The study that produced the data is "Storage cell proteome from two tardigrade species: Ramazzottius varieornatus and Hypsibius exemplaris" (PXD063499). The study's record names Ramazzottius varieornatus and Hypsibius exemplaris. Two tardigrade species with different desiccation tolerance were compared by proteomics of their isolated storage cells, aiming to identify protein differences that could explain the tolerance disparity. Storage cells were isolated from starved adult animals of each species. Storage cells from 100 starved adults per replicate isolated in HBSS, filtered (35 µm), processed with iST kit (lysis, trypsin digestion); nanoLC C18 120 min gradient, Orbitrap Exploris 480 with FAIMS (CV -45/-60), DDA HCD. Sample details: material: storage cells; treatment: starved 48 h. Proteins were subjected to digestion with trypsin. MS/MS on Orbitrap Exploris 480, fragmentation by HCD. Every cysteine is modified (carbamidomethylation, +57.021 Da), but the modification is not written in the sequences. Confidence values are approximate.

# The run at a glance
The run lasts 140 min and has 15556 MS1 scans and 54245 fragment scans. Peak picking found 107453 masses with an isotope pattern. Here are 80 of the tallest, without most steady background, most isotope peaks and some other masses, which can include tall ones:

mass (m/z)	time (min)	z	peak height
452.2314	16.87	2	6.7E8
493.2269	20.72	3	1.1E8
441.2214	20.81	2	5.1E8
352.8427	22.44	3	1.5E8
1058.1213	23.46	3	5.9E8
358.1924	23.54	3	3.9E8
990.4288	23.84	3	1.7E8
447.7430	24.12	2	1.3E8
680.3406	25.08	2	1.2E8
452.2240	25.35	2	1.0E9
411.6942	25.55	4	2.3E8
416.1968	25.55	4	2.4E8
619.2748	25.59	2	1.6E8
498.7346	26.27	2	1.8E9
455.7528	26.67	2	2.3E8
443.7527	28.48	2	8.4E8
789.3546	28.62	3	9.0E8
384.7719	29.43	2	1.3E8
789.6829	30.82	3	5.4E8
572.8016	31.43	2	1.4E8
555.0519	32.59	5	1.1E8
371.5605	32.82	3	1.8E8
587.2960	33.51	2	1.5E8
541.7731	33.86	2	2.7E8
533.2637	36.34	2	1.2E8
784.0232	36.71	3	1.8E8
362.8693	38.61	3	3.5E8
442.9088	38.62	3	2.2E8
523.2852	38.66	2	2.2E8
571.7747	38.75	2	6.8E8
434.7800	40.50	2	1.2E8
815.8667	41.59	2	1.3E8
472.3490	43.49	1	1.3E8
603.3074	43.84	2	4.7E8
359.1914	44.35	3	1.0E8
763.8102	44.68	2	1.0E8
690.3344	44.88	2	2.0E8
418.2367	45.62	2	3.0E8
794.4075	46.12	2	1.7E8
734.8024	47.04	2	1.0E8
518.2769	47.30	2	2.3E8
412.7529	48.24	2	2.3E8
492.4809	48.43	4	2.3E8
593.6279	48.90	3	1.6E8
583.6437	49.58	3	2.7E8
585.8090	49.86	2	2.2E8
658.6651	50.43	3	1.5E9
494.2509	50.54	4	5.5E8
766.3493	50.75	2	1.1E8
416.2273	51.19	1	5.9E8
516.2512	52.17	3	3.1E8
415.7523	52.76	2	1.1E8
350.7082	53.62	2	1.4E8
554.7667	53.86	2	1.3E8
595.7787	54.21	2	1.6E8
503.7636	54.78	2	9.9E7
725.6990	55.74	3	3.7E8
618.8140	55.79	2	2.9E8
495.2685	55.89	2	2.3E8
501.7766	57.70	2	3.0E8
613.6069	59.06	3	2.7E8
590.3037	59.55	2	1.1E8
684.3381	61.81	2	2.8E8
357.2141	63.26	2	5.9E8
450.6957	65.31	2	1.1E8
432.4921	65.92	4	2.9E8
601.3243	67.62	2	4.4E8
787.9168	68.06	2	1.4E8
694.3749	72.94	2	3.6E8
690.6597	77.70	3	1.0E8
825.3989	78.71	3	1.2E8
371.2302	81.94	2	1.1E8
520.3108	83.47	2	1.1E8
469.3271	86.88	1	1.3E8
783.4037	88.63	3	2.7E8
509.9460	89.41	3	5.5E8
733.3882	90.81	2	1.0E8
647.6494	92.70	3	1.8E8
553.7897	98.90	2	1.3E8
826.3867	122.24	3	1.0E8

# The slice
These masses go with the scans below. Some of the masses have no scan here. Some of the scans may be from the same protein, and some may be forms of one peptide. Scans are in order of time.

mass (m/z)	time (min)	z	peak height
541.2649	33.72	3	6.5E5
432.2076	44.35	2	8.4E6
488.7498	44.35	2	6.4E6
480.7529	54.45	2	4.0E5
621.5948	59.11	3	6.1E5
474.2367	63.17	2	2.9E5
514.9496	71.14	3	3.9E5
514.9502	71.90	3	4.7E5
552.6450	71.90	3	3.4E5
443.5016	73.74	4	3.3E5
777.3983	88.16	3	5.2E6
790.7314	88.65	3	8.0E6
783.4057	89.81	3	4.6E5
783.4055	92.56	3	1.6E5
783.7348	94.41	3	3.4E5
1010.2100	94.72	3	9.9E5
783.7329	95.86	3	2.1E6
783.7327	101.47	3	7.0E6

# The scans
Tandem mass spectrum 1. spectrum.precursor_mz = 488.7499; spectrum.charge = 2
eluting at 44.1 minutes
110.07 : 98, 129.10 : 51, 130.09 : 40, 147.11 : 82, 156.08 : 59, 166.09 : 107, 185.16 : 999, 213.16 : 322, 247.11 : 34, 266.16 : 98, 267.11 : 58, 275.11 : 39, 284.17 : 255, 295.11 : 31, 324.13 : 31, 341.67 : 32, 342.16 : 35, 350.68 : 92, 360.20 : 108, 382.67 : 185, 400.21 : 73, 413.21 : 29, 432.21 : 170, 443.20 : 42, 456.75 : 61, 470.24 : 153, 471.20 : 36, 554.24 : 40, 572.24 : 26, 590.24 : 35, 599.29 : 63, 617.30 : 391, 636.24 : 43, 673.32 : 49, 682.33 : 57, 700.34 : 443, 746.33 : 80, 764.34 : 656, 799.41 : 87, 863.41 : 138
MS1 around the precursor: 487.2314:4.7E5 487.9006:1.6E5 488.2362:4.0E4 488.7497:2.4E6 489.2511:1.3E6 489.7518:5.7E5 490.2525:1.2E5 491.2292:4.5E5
Best hit: LVM[Oxidation]FGEHK
Confidence: 0.99
Source protein: Vitellogenin (RvY_01073-1, A0A1D1UL42)
Annotation:
| m/z | ion |
|---|---|
| 185.16 | a_2+ |
| 764.34 | y_6+ |
| 700.34 | y_6-CH4SO+ |
| 617.30 | y_5+ |
| 213.16 | b_2+ |
| 284.17 | y_2+ |
| 382.67 | y_6++ |
| 432.21 | y_7++ |
| 470.24 | y_4+ |
| 863.41 | y_7+ |
| 360.20 | b_3+ |
| 110.07 | imm. H |
| 266.16 | y_2-H2O+ |
| 350.68 | y_6-CH4SO++ |
| 799.41 | y_7-CH4SO+ |
| 147.11 | y_1+ |
| 746.33 | y_6-H2O+ |
| 400.21 | y_7-CH4SO++ |
| 599.29 | y_5-H2O+ |
| 456.75 | precursor-CH4SO++ |
| 129.10 | y_1-H2O+ |
| 130.09 | y_1-NH3+ |
| 471.20 | internal-FGEH |
| 247.11 | internal-VM[Oxidation] |
| 295.11 | internal-M[Oxidation]F |
| 324.13 | internal-GEH |
| 413.21 | y_3+ |

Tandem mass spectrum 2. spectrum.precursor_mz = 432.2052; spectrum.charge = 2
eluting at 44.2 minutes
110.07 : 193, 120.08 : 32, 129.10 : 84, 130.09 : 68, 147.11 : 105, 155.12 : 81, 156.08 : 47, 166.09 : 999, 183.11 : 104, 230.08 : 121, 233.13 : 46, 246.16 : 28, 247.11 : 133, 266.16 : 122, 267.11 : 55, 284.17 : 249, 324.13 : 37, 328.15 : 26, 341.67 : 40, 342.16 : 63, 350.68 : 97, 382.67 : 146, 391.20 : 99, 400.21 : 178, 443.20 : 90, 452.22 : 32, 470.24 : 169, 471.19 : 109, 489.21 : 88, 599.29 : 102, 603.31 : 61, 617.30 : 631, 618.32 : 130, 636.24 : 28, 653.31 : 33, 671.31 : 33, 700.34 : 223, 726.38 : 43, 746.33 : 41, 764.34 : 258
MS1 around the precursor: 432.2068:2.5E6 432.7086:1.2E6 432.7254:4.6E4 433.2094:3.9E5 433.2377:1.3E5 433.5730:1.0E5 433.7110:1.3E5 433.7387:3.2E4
Compared with scan 1, this peptide measures about 113.09 Da lighter. The two peak together, so the shorter may have broken off the longer in the ion source. Recurring here: scan 1's y_1+, y_2+, y_4+, y_5+, y_6+ and y_6++. Shifted by that mass: scan 1's b_3+ to 247.11 (b_2+ here).
Best hit: VM[Oxidation]FGEHK
Confidence: 0.90
Source protein: Vitellogenin (RvY_01073-1, A0A1D1UL42)
Annotation:
| m/z | ion |
|---|---|
| 617.30 | y_5+ |
| 764.34 | y_6+ |
| 284.17 | y_2+ |
| 700.34 | y_6-CH4SO+ |
| 110.07 | imm. H |
| 400.21 | precursor-CH4SO++ |
| 470.24 | y_4+ |
| 382.67 | y_6++ |
| 247.11 | b_2+ |
| 266.16 | y_2-H2O+ |
| 147.11 | y_1+ |
| 183.11 | b_2-CH4SO+ |
| 599.29 | y_5-H2O+ |
| 350.68 | y_6-CH4SO++ |
| 129.10 | y_1-H2O+ |
| 130.09 | y_1-NH3+ |
| 746.33 | y_6-H2O+ |
| 324.13 | internal-GEH |
| 653.31 | b_6-CH4SO+ |
| 120.08 | imm. F |
| 452.22 | y_4-H2O+ |

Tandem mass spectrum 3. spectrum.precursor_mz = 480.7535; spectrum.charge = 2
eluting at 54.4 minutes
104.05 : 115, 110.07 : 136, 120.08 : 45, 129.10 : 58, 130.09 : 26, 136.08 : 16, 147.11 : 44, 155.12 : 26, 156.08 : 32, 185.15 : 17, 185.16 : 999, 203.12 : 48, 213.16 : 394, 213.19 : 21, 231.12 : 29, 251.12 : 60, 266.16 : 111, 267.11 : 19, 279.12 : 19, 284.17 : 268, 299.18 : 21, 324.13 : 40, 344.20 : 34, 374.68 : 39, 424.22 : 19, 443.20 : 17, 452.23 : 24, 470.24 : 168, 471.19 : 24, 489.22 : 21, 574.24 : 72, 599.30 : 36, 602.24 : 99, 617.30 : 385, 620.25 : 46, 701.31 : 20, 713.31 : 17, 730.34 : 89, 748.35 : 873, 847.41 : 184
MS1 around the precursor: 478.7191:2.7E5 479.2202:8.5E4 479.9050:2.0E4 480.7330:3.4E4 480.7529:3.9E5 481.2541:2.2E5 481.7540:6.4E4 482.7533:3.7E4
Compared with scan 1, this peptide measures about 15.99 Da lighter. Shared peaks include scan 1's b_2+, y_1+, y_2+, y_4+ and y_5+. Moved by the same mass, divided by the ion's charge: scan 1's b_3+ to 344.20, y_6+ to 748.35, y_6++ to 374.68, y_7+ to 847.41.
Best hit: LVMFGEHK
Confidence: 0.99
Source protein: Vitellogenin (RvY_01073-1, A0A1D1UL42)
Annotation:
| m/z | ion |
|---|---|
| 185.16 | a_2+ |
| 748.35 | y_6+ |
| 213.16 | b_2+ |
| 617.30 | y_5+ |
| 284.17 | y_2+ |
| 847.41 | y_7+ |
| 470.24 | y_4+ |
| 110.07 | imm. H |
| 104.05 | imm. M |
| 266.16 | y_2-H2O+ |
| 730.34 | y_6-H2O+ |
| 251.12 | internal-MF-CO |
| 129.10 | y_1-H2O+ |
| 203.12 | internal-VM-CO |
| 120.08 | imm. F |
| 147.11 | y_1+ |
| 324.13 | internal-GEH |
| 374.68 | y_6++ |
| 599.30 | y_5-H2O+ |
| 344.20 | b_3+ |
| 231.12 | internal-VM |
| 130.09 | y_1-NH3+ |
| 452.23 | y_4-H2O+ |
| 279.12 | internal-MF |
| 267.11 | internal-EH |

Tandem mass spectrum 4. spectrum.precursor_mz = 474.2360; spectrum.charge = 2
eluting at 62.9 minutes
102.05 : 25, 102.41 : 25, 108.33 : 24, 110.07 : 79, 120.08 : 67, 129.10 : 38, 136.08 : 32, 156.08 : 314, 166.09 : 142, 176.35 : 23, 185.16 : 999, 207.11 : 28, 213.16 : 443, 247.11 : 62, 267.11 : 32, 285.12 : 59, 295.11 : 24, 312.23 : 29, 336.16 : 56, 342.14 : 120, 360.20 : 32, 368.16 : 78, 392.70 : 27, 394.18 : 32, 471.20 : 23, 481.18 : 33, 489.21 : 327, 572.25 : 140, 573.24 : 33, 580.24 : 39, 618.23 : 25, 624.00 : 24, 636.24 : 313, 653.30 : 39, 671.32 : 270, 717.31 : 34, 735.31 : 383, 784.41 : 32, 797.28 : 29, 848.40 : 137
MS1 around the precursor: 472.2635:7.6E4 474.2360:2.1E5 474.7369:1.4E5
Best hit: VLVM[Oxidation]FGEH
Confidence: 0.99
Source protein: Vitellogenin (RvY_01073-1, A0A1D1UL42)
Annotation:
| m/z | ion |
|---|---|
| 185.16 | a_2+ |
| 213.16 | b_2+ |
| 735.31 | y_6+ |
| 489.21 | y_4+ |
| 156.08 | y_1+ |
| 636.24 | y_5+ |
| 671.32 | y_6-CH4SO+ |
| 572.25 | y_5-CH4SO+ |
| 848.40 | y_7+ |
| 342.14 | y_3+ |
| 110.07 | imm. H |
| 368.16 | y_6++ |
| 120.08 | imm. F |
| 247.11 | internal-VM[Oxidation] |
| 285.12 | y_2+ |
| 336.16 | y_6-CH4SO++ |
| 717.31 | y_6-H2O+ |
| 481.18 | internal-M[Oxidation]FGE |
| 267.11 | y_2-H2O+ |
| 394.18 | internal-VM[Oxidation]F |
| 360.20 | internal-LVM[Oxidation] |
| 312.23 | b_3+ |
| 102.05 | imm. E |
| 295.11 | internal-M[Oxidation]F |
| 471.20 | y_4-H2O+ |

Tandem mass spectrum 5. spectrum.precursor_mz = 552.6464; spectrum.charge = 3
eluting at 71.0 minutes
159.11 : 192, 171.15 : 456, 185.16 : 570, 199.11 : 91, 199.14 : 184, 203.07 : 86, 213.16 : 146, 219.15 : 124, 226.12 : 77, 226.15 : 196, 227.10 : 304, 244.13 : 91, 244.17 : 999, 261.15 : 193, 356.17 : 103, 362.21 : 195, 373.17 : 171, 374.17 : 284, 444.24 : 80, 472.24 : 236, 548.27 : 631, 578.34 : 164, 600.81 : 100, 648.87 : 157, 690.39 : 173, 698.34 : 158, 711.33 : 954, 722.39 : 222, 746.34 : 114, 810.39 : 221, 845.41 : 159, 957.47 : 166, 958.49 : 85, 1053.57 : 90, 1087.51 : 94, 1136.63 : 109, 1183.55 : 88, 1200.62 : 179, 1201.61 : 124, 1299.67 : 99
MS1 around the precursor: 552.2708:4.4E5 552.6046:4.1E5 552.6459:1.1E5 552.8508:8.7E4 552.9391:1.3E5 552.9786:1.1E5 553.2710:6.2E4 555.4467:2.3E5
Best hit: LVM[Oxidation]FGEHKIEIVPK
Confidence: 0.75
Source protein: Vitellogenin (RvY_01073-1, A0A1D1UL42), if the peptide is right
Annotation:
| m/z | ion |
|---|---|
| 244.17 | y_2+ |
| 185.16 | a_2+ |
| 722.39 | y_12++ |
| 226.15 | y_2-H2O+ |
| 690.39 | y_12-CH4SO++ |
| 648.87 | y_11++ |
| 213.16 | b_2+ |
| 600.81 | b_10++ |
| 958.49 | b_8+ |

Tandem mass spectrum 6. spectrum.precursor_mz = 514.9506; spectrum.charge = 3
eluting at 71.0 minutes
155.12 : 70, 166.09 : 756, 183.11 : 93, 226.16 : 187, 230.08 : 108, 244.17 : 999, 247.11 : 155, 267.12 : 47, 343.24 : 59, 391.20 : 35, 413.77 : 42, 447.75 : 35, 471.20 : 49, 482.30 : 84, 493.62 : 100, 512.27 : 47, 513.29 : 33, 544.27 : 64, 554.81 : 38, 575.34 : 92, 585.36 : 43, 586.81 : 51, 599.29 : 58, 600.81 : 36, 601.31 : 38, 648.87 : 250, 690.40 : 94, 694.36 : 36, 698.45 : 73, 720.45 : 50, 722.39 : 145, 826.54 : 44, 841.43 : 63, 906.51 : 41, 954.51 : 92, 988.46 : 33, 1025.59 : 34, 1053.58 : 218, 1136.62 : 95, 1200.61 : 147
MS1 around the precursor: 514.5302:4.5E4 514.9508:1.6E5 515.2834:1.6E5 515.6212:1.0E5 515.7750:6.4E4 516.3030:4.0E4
Relative to scan 2, this peptide measures about 679.43 Da heavier. Shared peaks include scan 2's b_2+. Shifted by that mass, divided by the ion's charge: that scan's y_1+ to 826.54 (y_7+ here), y_6++ to 722.39 (y_12++ here).
Best hit: VM[Oxidation]FGEHKIEIVPK
Confidence: 0.99
Source protein: Vitellogenin (RvY_01073-1, A0A1D1UL42)
Annotation:
| m/z | ion |
|---|---|
| 244.17 | y_2+ |
| 648.87 | y_11++ |
| 226.16 | y_2-H2O+ |
| 247.11 | b_2+ |
| 1200.61 | b_10+ |
| 722.39 | y_12++ |
| 493.62 | precursor-CH4SO+++ |
| 1136.62 | b_10-CH4SO+ |
| 183.11 | b_2-CH4SO+ |
| 575.34 | y_10++ |
| 482.30 | y_8++ |
| 698.45 | y_6+ |
| 544.27 | b_9++ |
| 343.24 | y_3+ |
| 471.20 | internal-FGEH |
| 826.54 | y_7+ |
| 585.36 | y_5+ |
| 413.77 | y_7++ |
| 601.31 | b_10++ M+1 |
| 600.81 | b_10++ |

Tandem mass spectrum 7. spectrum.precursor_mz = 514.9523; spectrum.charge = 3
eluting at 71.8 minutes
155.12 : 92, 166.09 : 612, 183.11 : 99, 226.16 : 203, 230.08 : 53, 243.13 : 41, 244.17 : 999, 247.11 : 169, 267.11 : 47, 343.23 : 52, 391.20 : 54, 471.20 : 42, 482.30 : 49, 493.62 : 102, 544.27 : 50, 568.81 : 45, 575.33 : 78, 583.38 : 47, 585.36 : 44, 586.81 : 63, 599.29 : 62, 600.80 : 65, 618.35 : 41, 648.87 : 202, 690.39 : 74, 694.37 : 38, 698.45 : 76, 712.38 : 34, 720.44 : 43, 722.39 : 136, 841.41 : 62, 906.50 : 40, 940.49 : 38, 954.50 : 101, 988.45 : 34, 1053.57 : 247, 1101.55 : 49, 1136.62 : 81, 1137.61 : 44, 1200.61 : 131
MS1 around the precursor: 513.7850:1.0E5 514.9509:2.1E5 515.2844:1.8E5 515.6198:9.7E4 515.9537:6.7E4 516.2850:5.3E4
Same precursor as scan 6. The peaks in common include scan 6's b_10++, y_2+, y_3+, y_5+, y_8++, y_10++, y_11++ and y_12++.
Best hit: VM[Oxidation]FGEHKIEIVPK
Confidence: 0.99
Source protein: Vitellogenin (RvY_01073-1, A0A1D1UL42)
Annotation:
| m/z | ion |
|---|---|
| 244.17 | y_2+ |
| 226.16 | y_2-H2O+ |
| 648.87 | y_11++ |
| 247.11 | b_2+ |
| 722.39 | y_12++ |
| 1200.61 | b_10+ |
| 493.62 | precursor-CH4SO+++ |
| 183.11 | b_2-CH4SO+ |
| 575.33 | y_10++ |
| 690.39 | y_12-CH4SO++ |
| 600.80 | b_10++ |
| 343.23 | y_3+ |
| 544.27 | b_9++ |
| 482.30 | y_8++ |
| 585.36 | y_5+ |
| 471.20 | internal-FGEH |
| 243.13 | internal-IE |

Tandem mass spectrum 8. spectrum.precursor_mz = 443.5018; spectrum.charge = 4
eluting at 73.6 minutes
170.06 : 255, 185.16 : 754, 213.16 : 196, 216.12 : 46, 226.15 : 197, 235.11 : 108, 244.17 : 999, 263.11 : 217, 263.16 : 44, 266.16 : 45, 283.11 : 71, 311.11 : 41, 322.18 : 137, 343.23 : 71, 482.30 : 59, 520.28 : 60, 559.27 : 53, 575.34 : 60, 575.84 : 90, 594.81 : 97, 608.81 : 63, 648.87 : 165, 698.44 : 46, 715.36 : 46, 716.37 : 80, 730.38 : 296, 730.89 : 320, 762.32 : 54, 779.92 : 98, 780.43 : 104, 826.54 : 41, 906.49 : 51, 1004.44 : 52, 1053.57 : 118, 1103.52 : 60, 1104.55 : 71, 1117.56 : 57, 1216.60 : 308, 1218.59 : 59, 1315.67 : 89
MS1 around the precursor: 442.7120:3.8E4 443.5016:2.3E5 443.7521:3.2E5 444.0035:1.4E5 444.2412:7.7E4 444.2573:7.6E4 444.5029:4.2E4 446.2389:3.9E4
Compared with scan 7, the neutral mass is about 228.14 Da heavier. Shared peaks include that scan's y_2+, y_3+, y_8++, y_10++ and y_11++.
Best hit: VLVM[Dioxidation]FGEHKIEIVPK
Confidence: 0.90
Source protein: Vitellogenin (RvY_01073-1, A0A1D1UL42)
Annotation:
| m/z | ion |
|---|---|
| 244.17 | y_2+ |
| 185.16 | a_2+ |
| 730.89 | y_12++ M+1 |
| 730.38 | y_12++ |
| 263.11 | internal-VM[Dioxidation] |
| 226.15 | y_2-H2O+ |
| 213.16 | b_2+ |
| 648.87 | y_11++ |
| 235.11 | internal-VM[Dioxidation]-CO |
| 780.43 | y_13++ M+1 |
| 779.92 | y_13++ |
| 1315.67 | b_11+ |
| 343.23 | y_3+ |
| 520.28 | y_13+++ |
| 575.34 | y_10++ |
| 482.30 | y_8++ |
| 698.44 | y_6+ |
| 266.16 | internal-HK |
| 826.54 | y_7+ |

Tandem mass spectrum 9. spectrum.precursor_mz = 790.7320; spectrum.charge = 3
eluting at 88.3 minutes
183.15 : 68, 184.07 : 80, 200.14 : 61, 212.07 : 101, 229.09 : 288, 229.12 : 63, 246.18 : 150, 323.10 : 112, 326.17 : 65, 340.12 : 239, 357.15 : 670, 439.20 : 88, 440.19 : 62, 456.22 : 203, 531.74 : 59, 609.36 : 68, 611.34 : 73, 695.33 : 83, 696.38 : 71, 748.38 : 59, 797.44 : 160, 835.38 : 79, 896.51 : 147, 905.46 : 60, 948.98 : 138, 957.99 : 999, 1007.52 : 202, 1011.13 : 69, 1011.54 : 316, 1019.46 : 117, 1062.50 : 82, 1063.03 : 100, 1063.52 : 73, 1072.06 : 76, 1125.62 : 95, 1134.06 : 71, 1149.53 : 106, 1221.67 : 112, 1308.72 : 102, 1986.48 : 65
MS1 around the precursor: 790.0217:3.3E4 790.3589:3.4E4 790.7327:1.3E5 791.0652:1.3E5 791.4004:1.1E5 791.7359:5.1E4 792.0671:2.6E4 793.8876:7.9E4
Best hit: NNQVPTGTVESPIDVTSTYVVK with a sodium ion in place of a proton (+21.982 Da); the site is not settled
Confidence: 0.90
Source protein: Vitellogenin (RvY_01073-1, A0A1D1UL42)
Annotation:
| m/z | ion |
|---|---|
| 957.99 | y_18++ |
| 357.15 | b_3+ |
| 1011.54 | y_9+ |
| 229.09 | b_2+ |
| 340.12 | b_3-NH3+ |
| 456.22 | b_4+ |
| 1007.52 | y_19++ |
| 797.44 | y_7+ |
| 246.18 | y_2+ |
| 896.51 | y_8+ |
| 948.98 | y_18-H2O++ |
| 1221.67 | y_11+ |
| 1149.53 | b_11+ |
| 1308.72 | y_12+ |
| 212.07 | b_2-NH3+ |
| 1063.03 | y_20-NH3++ |
| 439.20 | b_4-NH3+ |
| 611.34 | y_11++ |
| 609.36 | y_5+ |
| 326.17 | internal-PID |
| 229.12 | internal-ID |

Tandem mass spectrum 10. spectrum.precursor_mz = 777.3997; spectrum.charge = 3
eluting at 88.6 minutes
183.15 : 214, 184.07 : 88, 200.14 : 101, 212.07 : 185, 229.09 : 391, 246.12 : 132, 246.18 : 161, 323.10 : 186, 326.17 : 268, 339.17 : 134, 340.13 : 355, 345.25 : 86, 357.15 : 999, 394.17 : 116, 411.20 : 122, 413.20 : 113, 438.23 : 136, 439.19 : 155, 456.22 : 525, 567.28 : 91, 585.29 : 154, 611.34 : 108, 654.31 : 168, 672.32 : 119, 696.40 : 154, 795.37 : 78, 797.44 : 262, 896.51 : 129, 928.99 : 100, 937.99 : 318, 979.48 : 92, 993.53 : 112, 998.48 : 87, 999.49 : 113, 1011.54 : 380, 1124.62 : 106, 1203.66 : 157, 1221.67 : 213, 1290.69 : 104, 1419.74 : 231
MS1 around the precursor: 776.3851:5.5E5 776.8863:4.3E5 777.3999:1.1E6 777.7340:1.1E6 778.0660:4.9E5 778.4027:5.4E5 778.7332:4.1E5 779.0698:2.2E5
Against scan 9, this peptide measures about 40.00 Da lighter. The peaks in common include scan 9's b_3+, b_4+, y_2+, y_7+, y_8+, y_9+, y_11+ and y_11++. Moved by the same mass, divided by the ion's charge: that scan's y_18++ to 937.99.
Best hit: NNQVPTGTVES[Dehydrated]PIDVTSTYVVK
Confidence: 0.55
Alternative assignments: NNQVPTGTVE[Dehydrated]SPIDVTSTYVVK - 0.20; NNQVPTGT[Dehydrated]VESPIDVTSTYVVK - 0.10; NNQVPT[Dehydrated]GTVESPIDVTSTYVVK - 0.05
Source protein: Vitellogenin (RvY_01073-1, A0A1D1UL42)
Annotation, taking the likeliest candidate:
| m/z | ion |
|---|---|
| 357.15 | b_3+ |
| 456.22 | b_4+ |
| 229.09 | b_2+ |
| 1011.54 | y_9+ |
| 340.13 | b_3-NH3+ |
| 937.99 | y_18++ |
| 326.17 | internal-PID |
| 797.44 | y_7+ |
| 1419.74 | y_13+ |
| 1221.67 | y_11+ |
| 212.07 | b_2-NH3+ |
| 246.18 | y_2+ |
| 1203.66 | y_11-H2O+ |
| 439.19 | b_4-NH3+ |
| 696.40 | y_6+ |
| 585.29 | internal-PTGTVE |
| 896.51 | y_8+ |
| 993.53 | y_9-H2O+ |
| 611.34 | y_11++ |
| 1124.62 | y_10+ |
| 1290.69 | y_12+ |
| 928.99 | y_18-H2O++ |
| 345.25 | y_3+ |
| 795.37 | b_8-NH3+ |

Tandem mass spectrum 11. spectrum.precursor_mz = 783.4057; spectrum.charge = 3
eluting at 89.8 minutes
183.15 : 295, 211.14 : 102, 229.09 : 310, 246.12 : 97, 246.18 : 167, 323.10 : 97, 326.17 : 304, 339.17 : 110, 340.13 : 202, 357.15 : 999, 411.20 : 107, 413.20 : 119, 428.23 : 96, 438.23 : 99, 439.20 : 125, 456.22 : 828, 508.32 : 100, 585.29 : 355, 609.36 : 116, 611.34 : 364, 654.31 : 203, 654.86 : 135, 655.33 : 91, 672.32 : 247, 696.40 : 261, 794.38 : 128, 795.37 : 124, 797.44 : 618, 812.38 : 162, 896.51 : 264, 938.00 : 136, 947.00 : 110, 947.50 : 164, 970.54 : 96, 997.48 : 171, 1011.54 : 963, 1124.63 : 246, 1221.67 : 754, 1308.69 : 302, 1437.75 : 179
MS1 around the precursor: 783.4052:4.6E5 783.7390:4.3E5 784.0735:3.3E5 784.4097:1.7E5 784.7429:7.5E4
Relative to scan 9, this peptide measures about 21.98 Da lighter. Recurring here: scan 9's y_2+, y_5+, y_7+, y_8+, y_9+, y_11+, y_11++ and y_12+. Moved by the same mass, divided by the ion's charge: that scan's y_18++ to 947.00.
Best hit: NNQVPTGTVESPIDVTSTYVVK
Confidence: 0.99
Source protein: Vitellogenin (RvY_01073-1, A0A1D1UL42)
Annotation:
| m/z | ion |
|---|---|
| 357.15 | b_3+ |
| 1011.54 | y_9+ |
| 456.22 | b_4+ |
| 1221.67 | y_11+ |
| 797.44 | y_7+ |
| 611.34 | y_11++ |
| 585.29 | internal-PTGTVE |
| 229.09 | b_2+ |
| 326.17 | internal-PID |
| 1308.69 | y_12+ |
| 183.15 | internal-PI-CO |
| 896.51 | y_8+ |
| 696.40 | y_6+ |
| 1124.63 | y_10+ |
| 654.31 | b_6+ |
| 340.13 | b_3-NH3+ |
| 1437.75 | y_13+ |
| 246.18 | y_2+ |
| 947.50 | y_18++ M+1 |
| 812.38 | b_8+ |
| 938.00 | y_18-H2O++ |
| 654.86 | y_12++ |
| 794.38 | b_8-H2O+ |
| 439.20 | b_4-NH3+ |
| 795.37 | b_8-NH3+ |
| 413.20 | internal-VESP |
| 609.36 | y_5+ |
| 947.00 | y_18++ |
| 211.14 | internal-PI |
| 508.32 | y_4+ |

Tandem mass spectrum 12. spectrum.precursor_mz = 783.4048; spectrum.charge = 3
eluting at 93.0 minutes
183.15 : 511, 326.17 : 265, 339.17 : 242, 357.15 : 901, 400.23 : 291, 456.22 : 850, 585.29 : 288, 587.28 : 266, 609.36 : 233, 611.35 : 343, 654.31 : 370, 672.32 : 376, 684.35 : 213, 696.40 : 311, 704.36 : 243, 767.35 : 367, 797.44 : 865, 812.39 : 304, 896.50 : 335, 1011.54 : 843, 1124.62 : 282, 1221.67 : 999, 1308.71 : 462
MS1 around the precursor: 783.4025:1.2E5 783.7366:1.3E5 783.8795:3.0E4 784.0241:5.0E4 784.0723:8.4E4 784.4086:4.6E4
The same precursor as scan 11, but 3 min later. Shared peaks include scan 11's y_6+, y_7+, y_8+, y_9+, y_10+, y_11+, y_11++ and y_12+.
Best hit: NNQVPTGTVESPIDVTSTYVVK
Confidence: 0.99
Source protein: Vitellogenin (RvY_01073-1, A0A1D1UL42)
Annotation:
| m/z | ion |
|---|---|
| 1221.67 | y_11+ |
| 357.15 | b_3+ |
| 797.44 | y_7+ |
| 456.22 | b_4+ |
| 1011.54 | y_9+ |
| 1308.71 | y_12+ |
| 654.31 | b_6+ |
| 611.35 | y_11++ |
| 896.50 | y_8+ |
| 696.40 | y_6+ |
| 812.39 | b_8+ |
| 585.29 | internal-PTGTVE |
| 1124.62 | y_10+ |
| 326.17 | internal-PID |
| 609.36 | y_5+ |

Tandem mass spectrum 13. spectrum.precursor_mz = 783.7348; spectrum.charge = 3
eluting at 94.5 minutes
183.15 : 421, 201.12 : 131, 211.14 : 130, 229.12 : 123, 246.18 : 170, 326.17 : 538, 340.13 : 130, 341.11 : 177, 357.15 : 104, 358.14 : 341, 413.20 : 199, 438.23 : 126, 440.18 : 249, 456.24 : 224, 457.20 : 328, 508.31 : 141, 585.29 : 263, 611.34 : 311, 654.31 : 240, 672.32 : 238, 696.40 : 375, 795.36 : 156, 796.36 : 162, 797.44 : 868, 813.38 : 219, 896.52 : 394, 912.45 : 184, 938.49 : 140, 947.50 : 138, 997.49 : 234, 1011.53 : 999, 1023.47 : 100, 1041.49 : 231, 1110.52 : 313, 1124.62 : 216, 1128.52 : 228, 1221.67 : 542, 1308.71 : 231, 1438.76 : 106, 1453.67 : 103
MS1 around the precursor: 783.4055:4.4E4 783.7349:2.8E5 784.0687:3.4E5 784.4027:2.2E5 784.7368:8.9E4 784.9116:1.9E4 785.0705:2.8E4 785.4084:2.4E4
Best hit: N[Deamidated]NQVPTGTVESPIDVTSTYVVK
Confidence: 0.50
Alternative assignments: NN[Deamidated]QVPTGTVESPIDVTSTYVVK - 0.45; NNQ[Deamidated]VPTGTVESPIDVTSTYVVK - 0.05
Source protein: Vitellogenin (RvY_01073-1, A0A1D1UL42)
Annotation, taking the likeliest candidate:
| m/z | ion |
|---|---|
| 1011.53 | y_9+ |
| 797.44 | y_7+ |
| 1221.67 | y_11+ |
| 326.17 | internal-PID |
| 183.15 | internal-PI-CO |
| 896.52 | y_8+ |
| 696.40 | y_6+ |
| 358.14 | b_3+ |
| 457.20 | b_4+ |
| 1110.52 | b_11-H2O+ |
| 611.34 | y_11++ |
| 585.29 | internal-PTGTVE |
| 440.18 | b_4-NH3+ |
| 1041.49 | b_10+ |
| 1308.71 | y_12+ |
| 1128.52 | b_11+ |
| 813.38 | b_8+ |
| 1124.62 | y_10+ |
| 413.20 | internal-VESP |
| 912.45 | b_9+ |
| 341.11 | b_3-NH3+ |
| 246.18 | y_2+ |
| 795.36 | b_8-H2O+ |
| 508.31 | y_4+ |
| 938.49 | y_18-NH3++ |
| 201.12 | internal-TV |
| 211.14 | internal-PI |
| 340.13 | b_3-H2O+ |
| 229.12 | internal-VE |
| 1453.67 | b_14+ |
| 1023.47 | b_10-H2O+ |

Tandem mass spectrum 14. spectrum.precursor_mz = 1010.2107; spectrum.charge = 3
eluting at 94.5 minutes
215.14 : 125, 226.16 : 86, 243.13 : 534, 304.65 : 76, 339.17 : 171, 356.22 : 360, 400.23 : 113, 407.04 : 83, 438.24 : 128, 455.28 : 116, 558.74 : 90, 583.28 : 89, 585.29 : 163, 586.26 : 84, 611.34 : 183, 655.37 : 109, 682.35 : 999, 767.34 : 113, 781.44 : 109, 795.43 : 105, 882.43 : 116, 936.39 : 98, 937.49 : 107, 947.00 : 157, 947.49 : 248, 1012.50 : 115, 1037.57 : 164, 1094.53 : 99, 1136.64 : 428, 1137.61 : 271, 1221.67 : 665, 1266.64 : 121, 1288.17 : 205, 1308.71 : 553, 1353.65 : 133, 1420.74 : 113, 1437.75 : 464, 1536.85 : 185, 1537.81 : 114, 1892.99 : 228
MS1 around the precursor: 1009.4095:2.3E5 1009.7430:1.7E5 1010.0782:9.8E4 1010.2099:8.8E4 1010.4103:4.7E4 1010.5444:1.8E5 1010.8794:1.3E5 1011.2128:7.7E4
Best hit: IEIVPKNN[Deamidated]QVPTGTVESPIDVTSTYVVK
Confidence: 0.40
Alternative assignments: IEIVPKN[Deamidated]NQVPTGTVESPIDVTSTYVVK - 0.35; IEIVPKNNQ[Deamidated]VPTGTVESPIDVTSTYVVK - 0.10
Source protein: Vitellogenin (RvY_01073-1, A0A1D1UL42)
Annotation, taking the likeliest candidate:
| m/z | ion |
|---|---|
| 682.35 | internal-PKNN[Deamidated]QV |
| 1221.67 | y_11+ |
| 1308.71 | y_12+ |
| 243.13 | b_2+ |
| 1437.75 | y_13+ |
| 1136.64 | b_10+ |
| 356.22 | b_3+ |
| 1892.99 | y_18+ |
| 611.34 | y_11++ |
| 1037.57 | b_9+ |
| 947.00 | y_18++ |
| 215.14 | a_2+ |
| 455.28 | b_4+ |
| 1420.74 | y_13-NH3+ |
| 226.16 | internal-PK |

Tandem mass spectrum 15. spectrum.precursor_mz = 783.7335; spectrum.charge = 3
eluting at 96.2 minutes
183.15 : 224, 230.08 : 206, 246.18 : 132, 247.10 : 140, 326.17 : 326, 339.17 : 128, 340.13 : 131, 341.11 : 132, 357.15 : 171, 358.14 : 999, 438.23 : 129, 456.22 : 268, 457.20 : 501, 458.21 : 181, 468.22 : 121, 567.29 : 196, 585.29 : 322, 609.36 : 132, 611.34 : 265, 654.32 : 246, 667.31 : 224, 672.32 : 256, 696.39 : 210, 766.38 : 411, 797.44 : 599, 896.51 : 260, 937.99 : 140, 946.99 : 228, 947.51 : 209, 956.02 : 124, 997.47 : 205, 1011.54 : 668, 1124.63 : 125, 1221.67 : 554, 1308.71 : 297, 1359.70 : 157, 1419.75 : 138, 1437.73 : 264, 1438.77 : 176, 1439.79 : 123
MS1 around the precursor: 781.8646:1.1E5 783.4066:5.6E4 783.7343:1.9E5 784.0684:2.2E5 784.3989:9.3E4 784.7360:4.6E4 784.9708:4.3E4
Compared with scan 11, this peptide measures about 0.98 Da heavier. Shared peaks include that scan's y_7+, y_8+, y_9+, y_11+, y_11++, y_12+, y_13+ and y_18++. Shifted by that mass: scan 11's b_2+ to 230.08, b_3+ to 358.14, b_4+ to 457.20.
Best hit: NN[Deamidated]QVPTGTVESPIDVTSTYVVK
Confidence: 0.75
Alternative assignments: N[Deamidated]NQVPTGTVESPIDVTSTYVVK - 0.20
Source protein: Vitellogenin (RvY_01073-1, A0A1D1UL42)
Annotation, taking the likeliest candidate:
| m/z | ion |
|---|---|
| 358.14 | b_3+ |
| 1011.54 | y_9+ |
| 797.44 | y_7+ |
| 1221.67 | y_11+ |
| 457.20 | b_4+ |
| 326.17 | internal-PID |
| 585.29 | internal-PTGTVE |
| 1308.71 | y_12+ |
| 611.34 | y_11++ |
| 1437.73 | y_13+ |
| 896.51 | y_8+ |
| 946.99 | y_18++ |
| 696.39 | y_6+ |
| 230.08 | b_2+ |
| 937.99 | y_18-H2O++ |
| 1419.75 | y_13-H2O+ |
| 246.18 | y_2+ |
| 609.36 | y_5+ |
| 341.11 | b_3-NH3+ |
| 340.13 | b_3-H2O+ |

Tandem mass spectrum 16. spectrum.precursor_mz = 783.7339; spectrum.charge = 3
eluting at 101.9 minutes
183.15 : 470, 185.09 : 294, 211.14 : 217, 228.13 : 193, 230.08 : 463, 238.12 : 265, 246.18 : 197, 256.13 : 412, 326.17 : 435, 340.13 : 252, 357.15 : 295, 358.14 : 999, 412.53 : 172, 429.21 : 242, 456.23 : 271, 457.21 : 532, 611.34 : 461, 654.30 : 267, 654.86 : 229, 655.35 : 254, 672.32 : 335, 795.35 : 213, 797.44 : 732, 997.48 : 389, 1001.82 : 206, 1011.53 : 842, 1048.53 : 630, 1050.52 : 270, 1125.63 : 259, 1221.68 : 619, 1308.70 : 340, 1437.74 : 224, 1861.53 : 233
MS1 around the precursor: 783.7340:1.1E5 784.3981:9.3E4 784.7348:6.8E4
Compared with scan 11, the neutral mass is about 0.98 Da heavier. The peaks in common include scan 11's y_2+, y_7+, y_9+, y_11+, y_11++, y_12+, y_12++ and y_13+. Shifted by that mass: that scan's b_2+ to 230.08, b_3+ to 358.14, b_4+ to 457.21.
Best hit: NN[Deamidated]QVPTGTVESPIDVTSTYVVK
Confidence: 0.65
Alternative assignments: N[Deamidated]NQVPTGTVESPIDVTSTYVVK - 0.25
Source protein: Vitellogenin (RvY_01073-1, A0A1D1UL42)
Annotation, taking the likeliest candidate:
| m/z | ion |
|---|---|
| 358.14 | b_3+ |
| 1011.53 | y_9+ |
| 797.44 | y_7+ |
| 1221.68 | y_11+ |
| 457.21 | b_4+ |
| 183.15 | internal-PI-CO |
| 230.08 | b_2+ |
| 611.34 | y_11++ |
| 326.17 | internal-PID |
| 256.13 | internal-PTG |
| 1308.70 | y_12+ |
| 185.09 | internal-SP |
| 238.12 | internal-PTG-H2O |
| 340.13 | b_3-H2O+ |
| 654.86 | y_12++ |
| 1437.74 | y_13+ |
| 211.14 | internal-PI |
| 795.35 | b_8-H2O+ |
| 246.18 | y_2+ |
| 228.13 | internal-QV |

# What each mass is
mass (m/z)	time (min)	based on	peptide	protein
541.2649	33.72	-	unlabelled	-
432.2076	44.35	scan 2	VM[Oxidation]FGEHK	Vitellogenin (A0A1D1UL42)
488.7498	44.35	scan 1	LVM[Oxidation]FGEHK	Vitellogenin (A0A1D1UL42)
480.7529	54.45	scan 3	LVMFGEHK	Vitellogenin (A0A1D1UL42)
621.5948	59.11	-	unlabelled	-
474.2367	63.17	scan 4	VLVM[Oxidation]FGEH	Vitellogenin (A0A1D1UL42)
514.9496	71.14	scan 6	VM[Oxidation]FGEHKIEIVPK	Vitellogenin (A0A1D1UL42)
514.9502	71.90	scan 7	VM[Oxidation]FGEHKIEIVPK	Vitellogenin (A0A1D1UL42)
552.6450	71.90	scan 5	LVM[Oxidation]FGEHKIEIVPK (uncertain)	Vitellogenin (A0A1D1UL42), if the peptide is right
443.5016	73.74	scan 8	VLVM[Dioxidation]FGEHKIEIVPK	Vitellogenin (A0A1D1UL42)
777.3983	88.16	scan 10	NNQVPTGTVES[Dehydrated]PIDVTSTYVVK (site uncertain)	Vitellogenin (A0A1D1UL42)
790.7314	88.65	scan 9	NNQVPTGTVESPIDVTSTYVVK, carrying a sodium ion in place of a proton (+21.982 Da) at an undetermined site	Vitellogenin (A0A1D1UL42)
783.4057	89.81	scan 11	NNQVPTGTVESPIDVTSTYVVK	Vitellogenin (A0A1D1UL42)
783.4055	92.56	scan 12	NNQVPTGTVESPIDVTSTYVVK	Vitellogenin (A0A1D1UL42)
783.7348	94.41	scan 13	N[Deamidated]NQVPTGTVESPIDVTSTYVVK (site uncertain)	Vitellogenin (A0A1D1UL42)
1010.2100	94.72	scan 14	IEIVPKNN[Deamidated]QVPTGTVESPIDVTSTYVVK (uncertain)	Vitellogenin (A0A1D1UL42)
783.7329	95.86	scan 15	NN[Deamidated]QVPTGTVESPIDVTSTYVVK (site uncertain)	Vitellogenin (A0A1D1UL42)
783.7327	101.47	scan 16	NN[Deamidated]QVPTGTVESPIDVTSTYVVK (site uncertain)	Vitellogenin (A0A1D1UL42)

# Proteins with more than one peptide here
- Scans 1, 2, 3, 4, 6, 7, 8, 9, 10, 11, 12, 13, 14, 15 and 16: 7 peptides of Vitellogenin (RvY_01073-1, A0A1D1UL42). These scans cover residues 1615-1651 of its 1785 residues. Scan 5 may belong here too.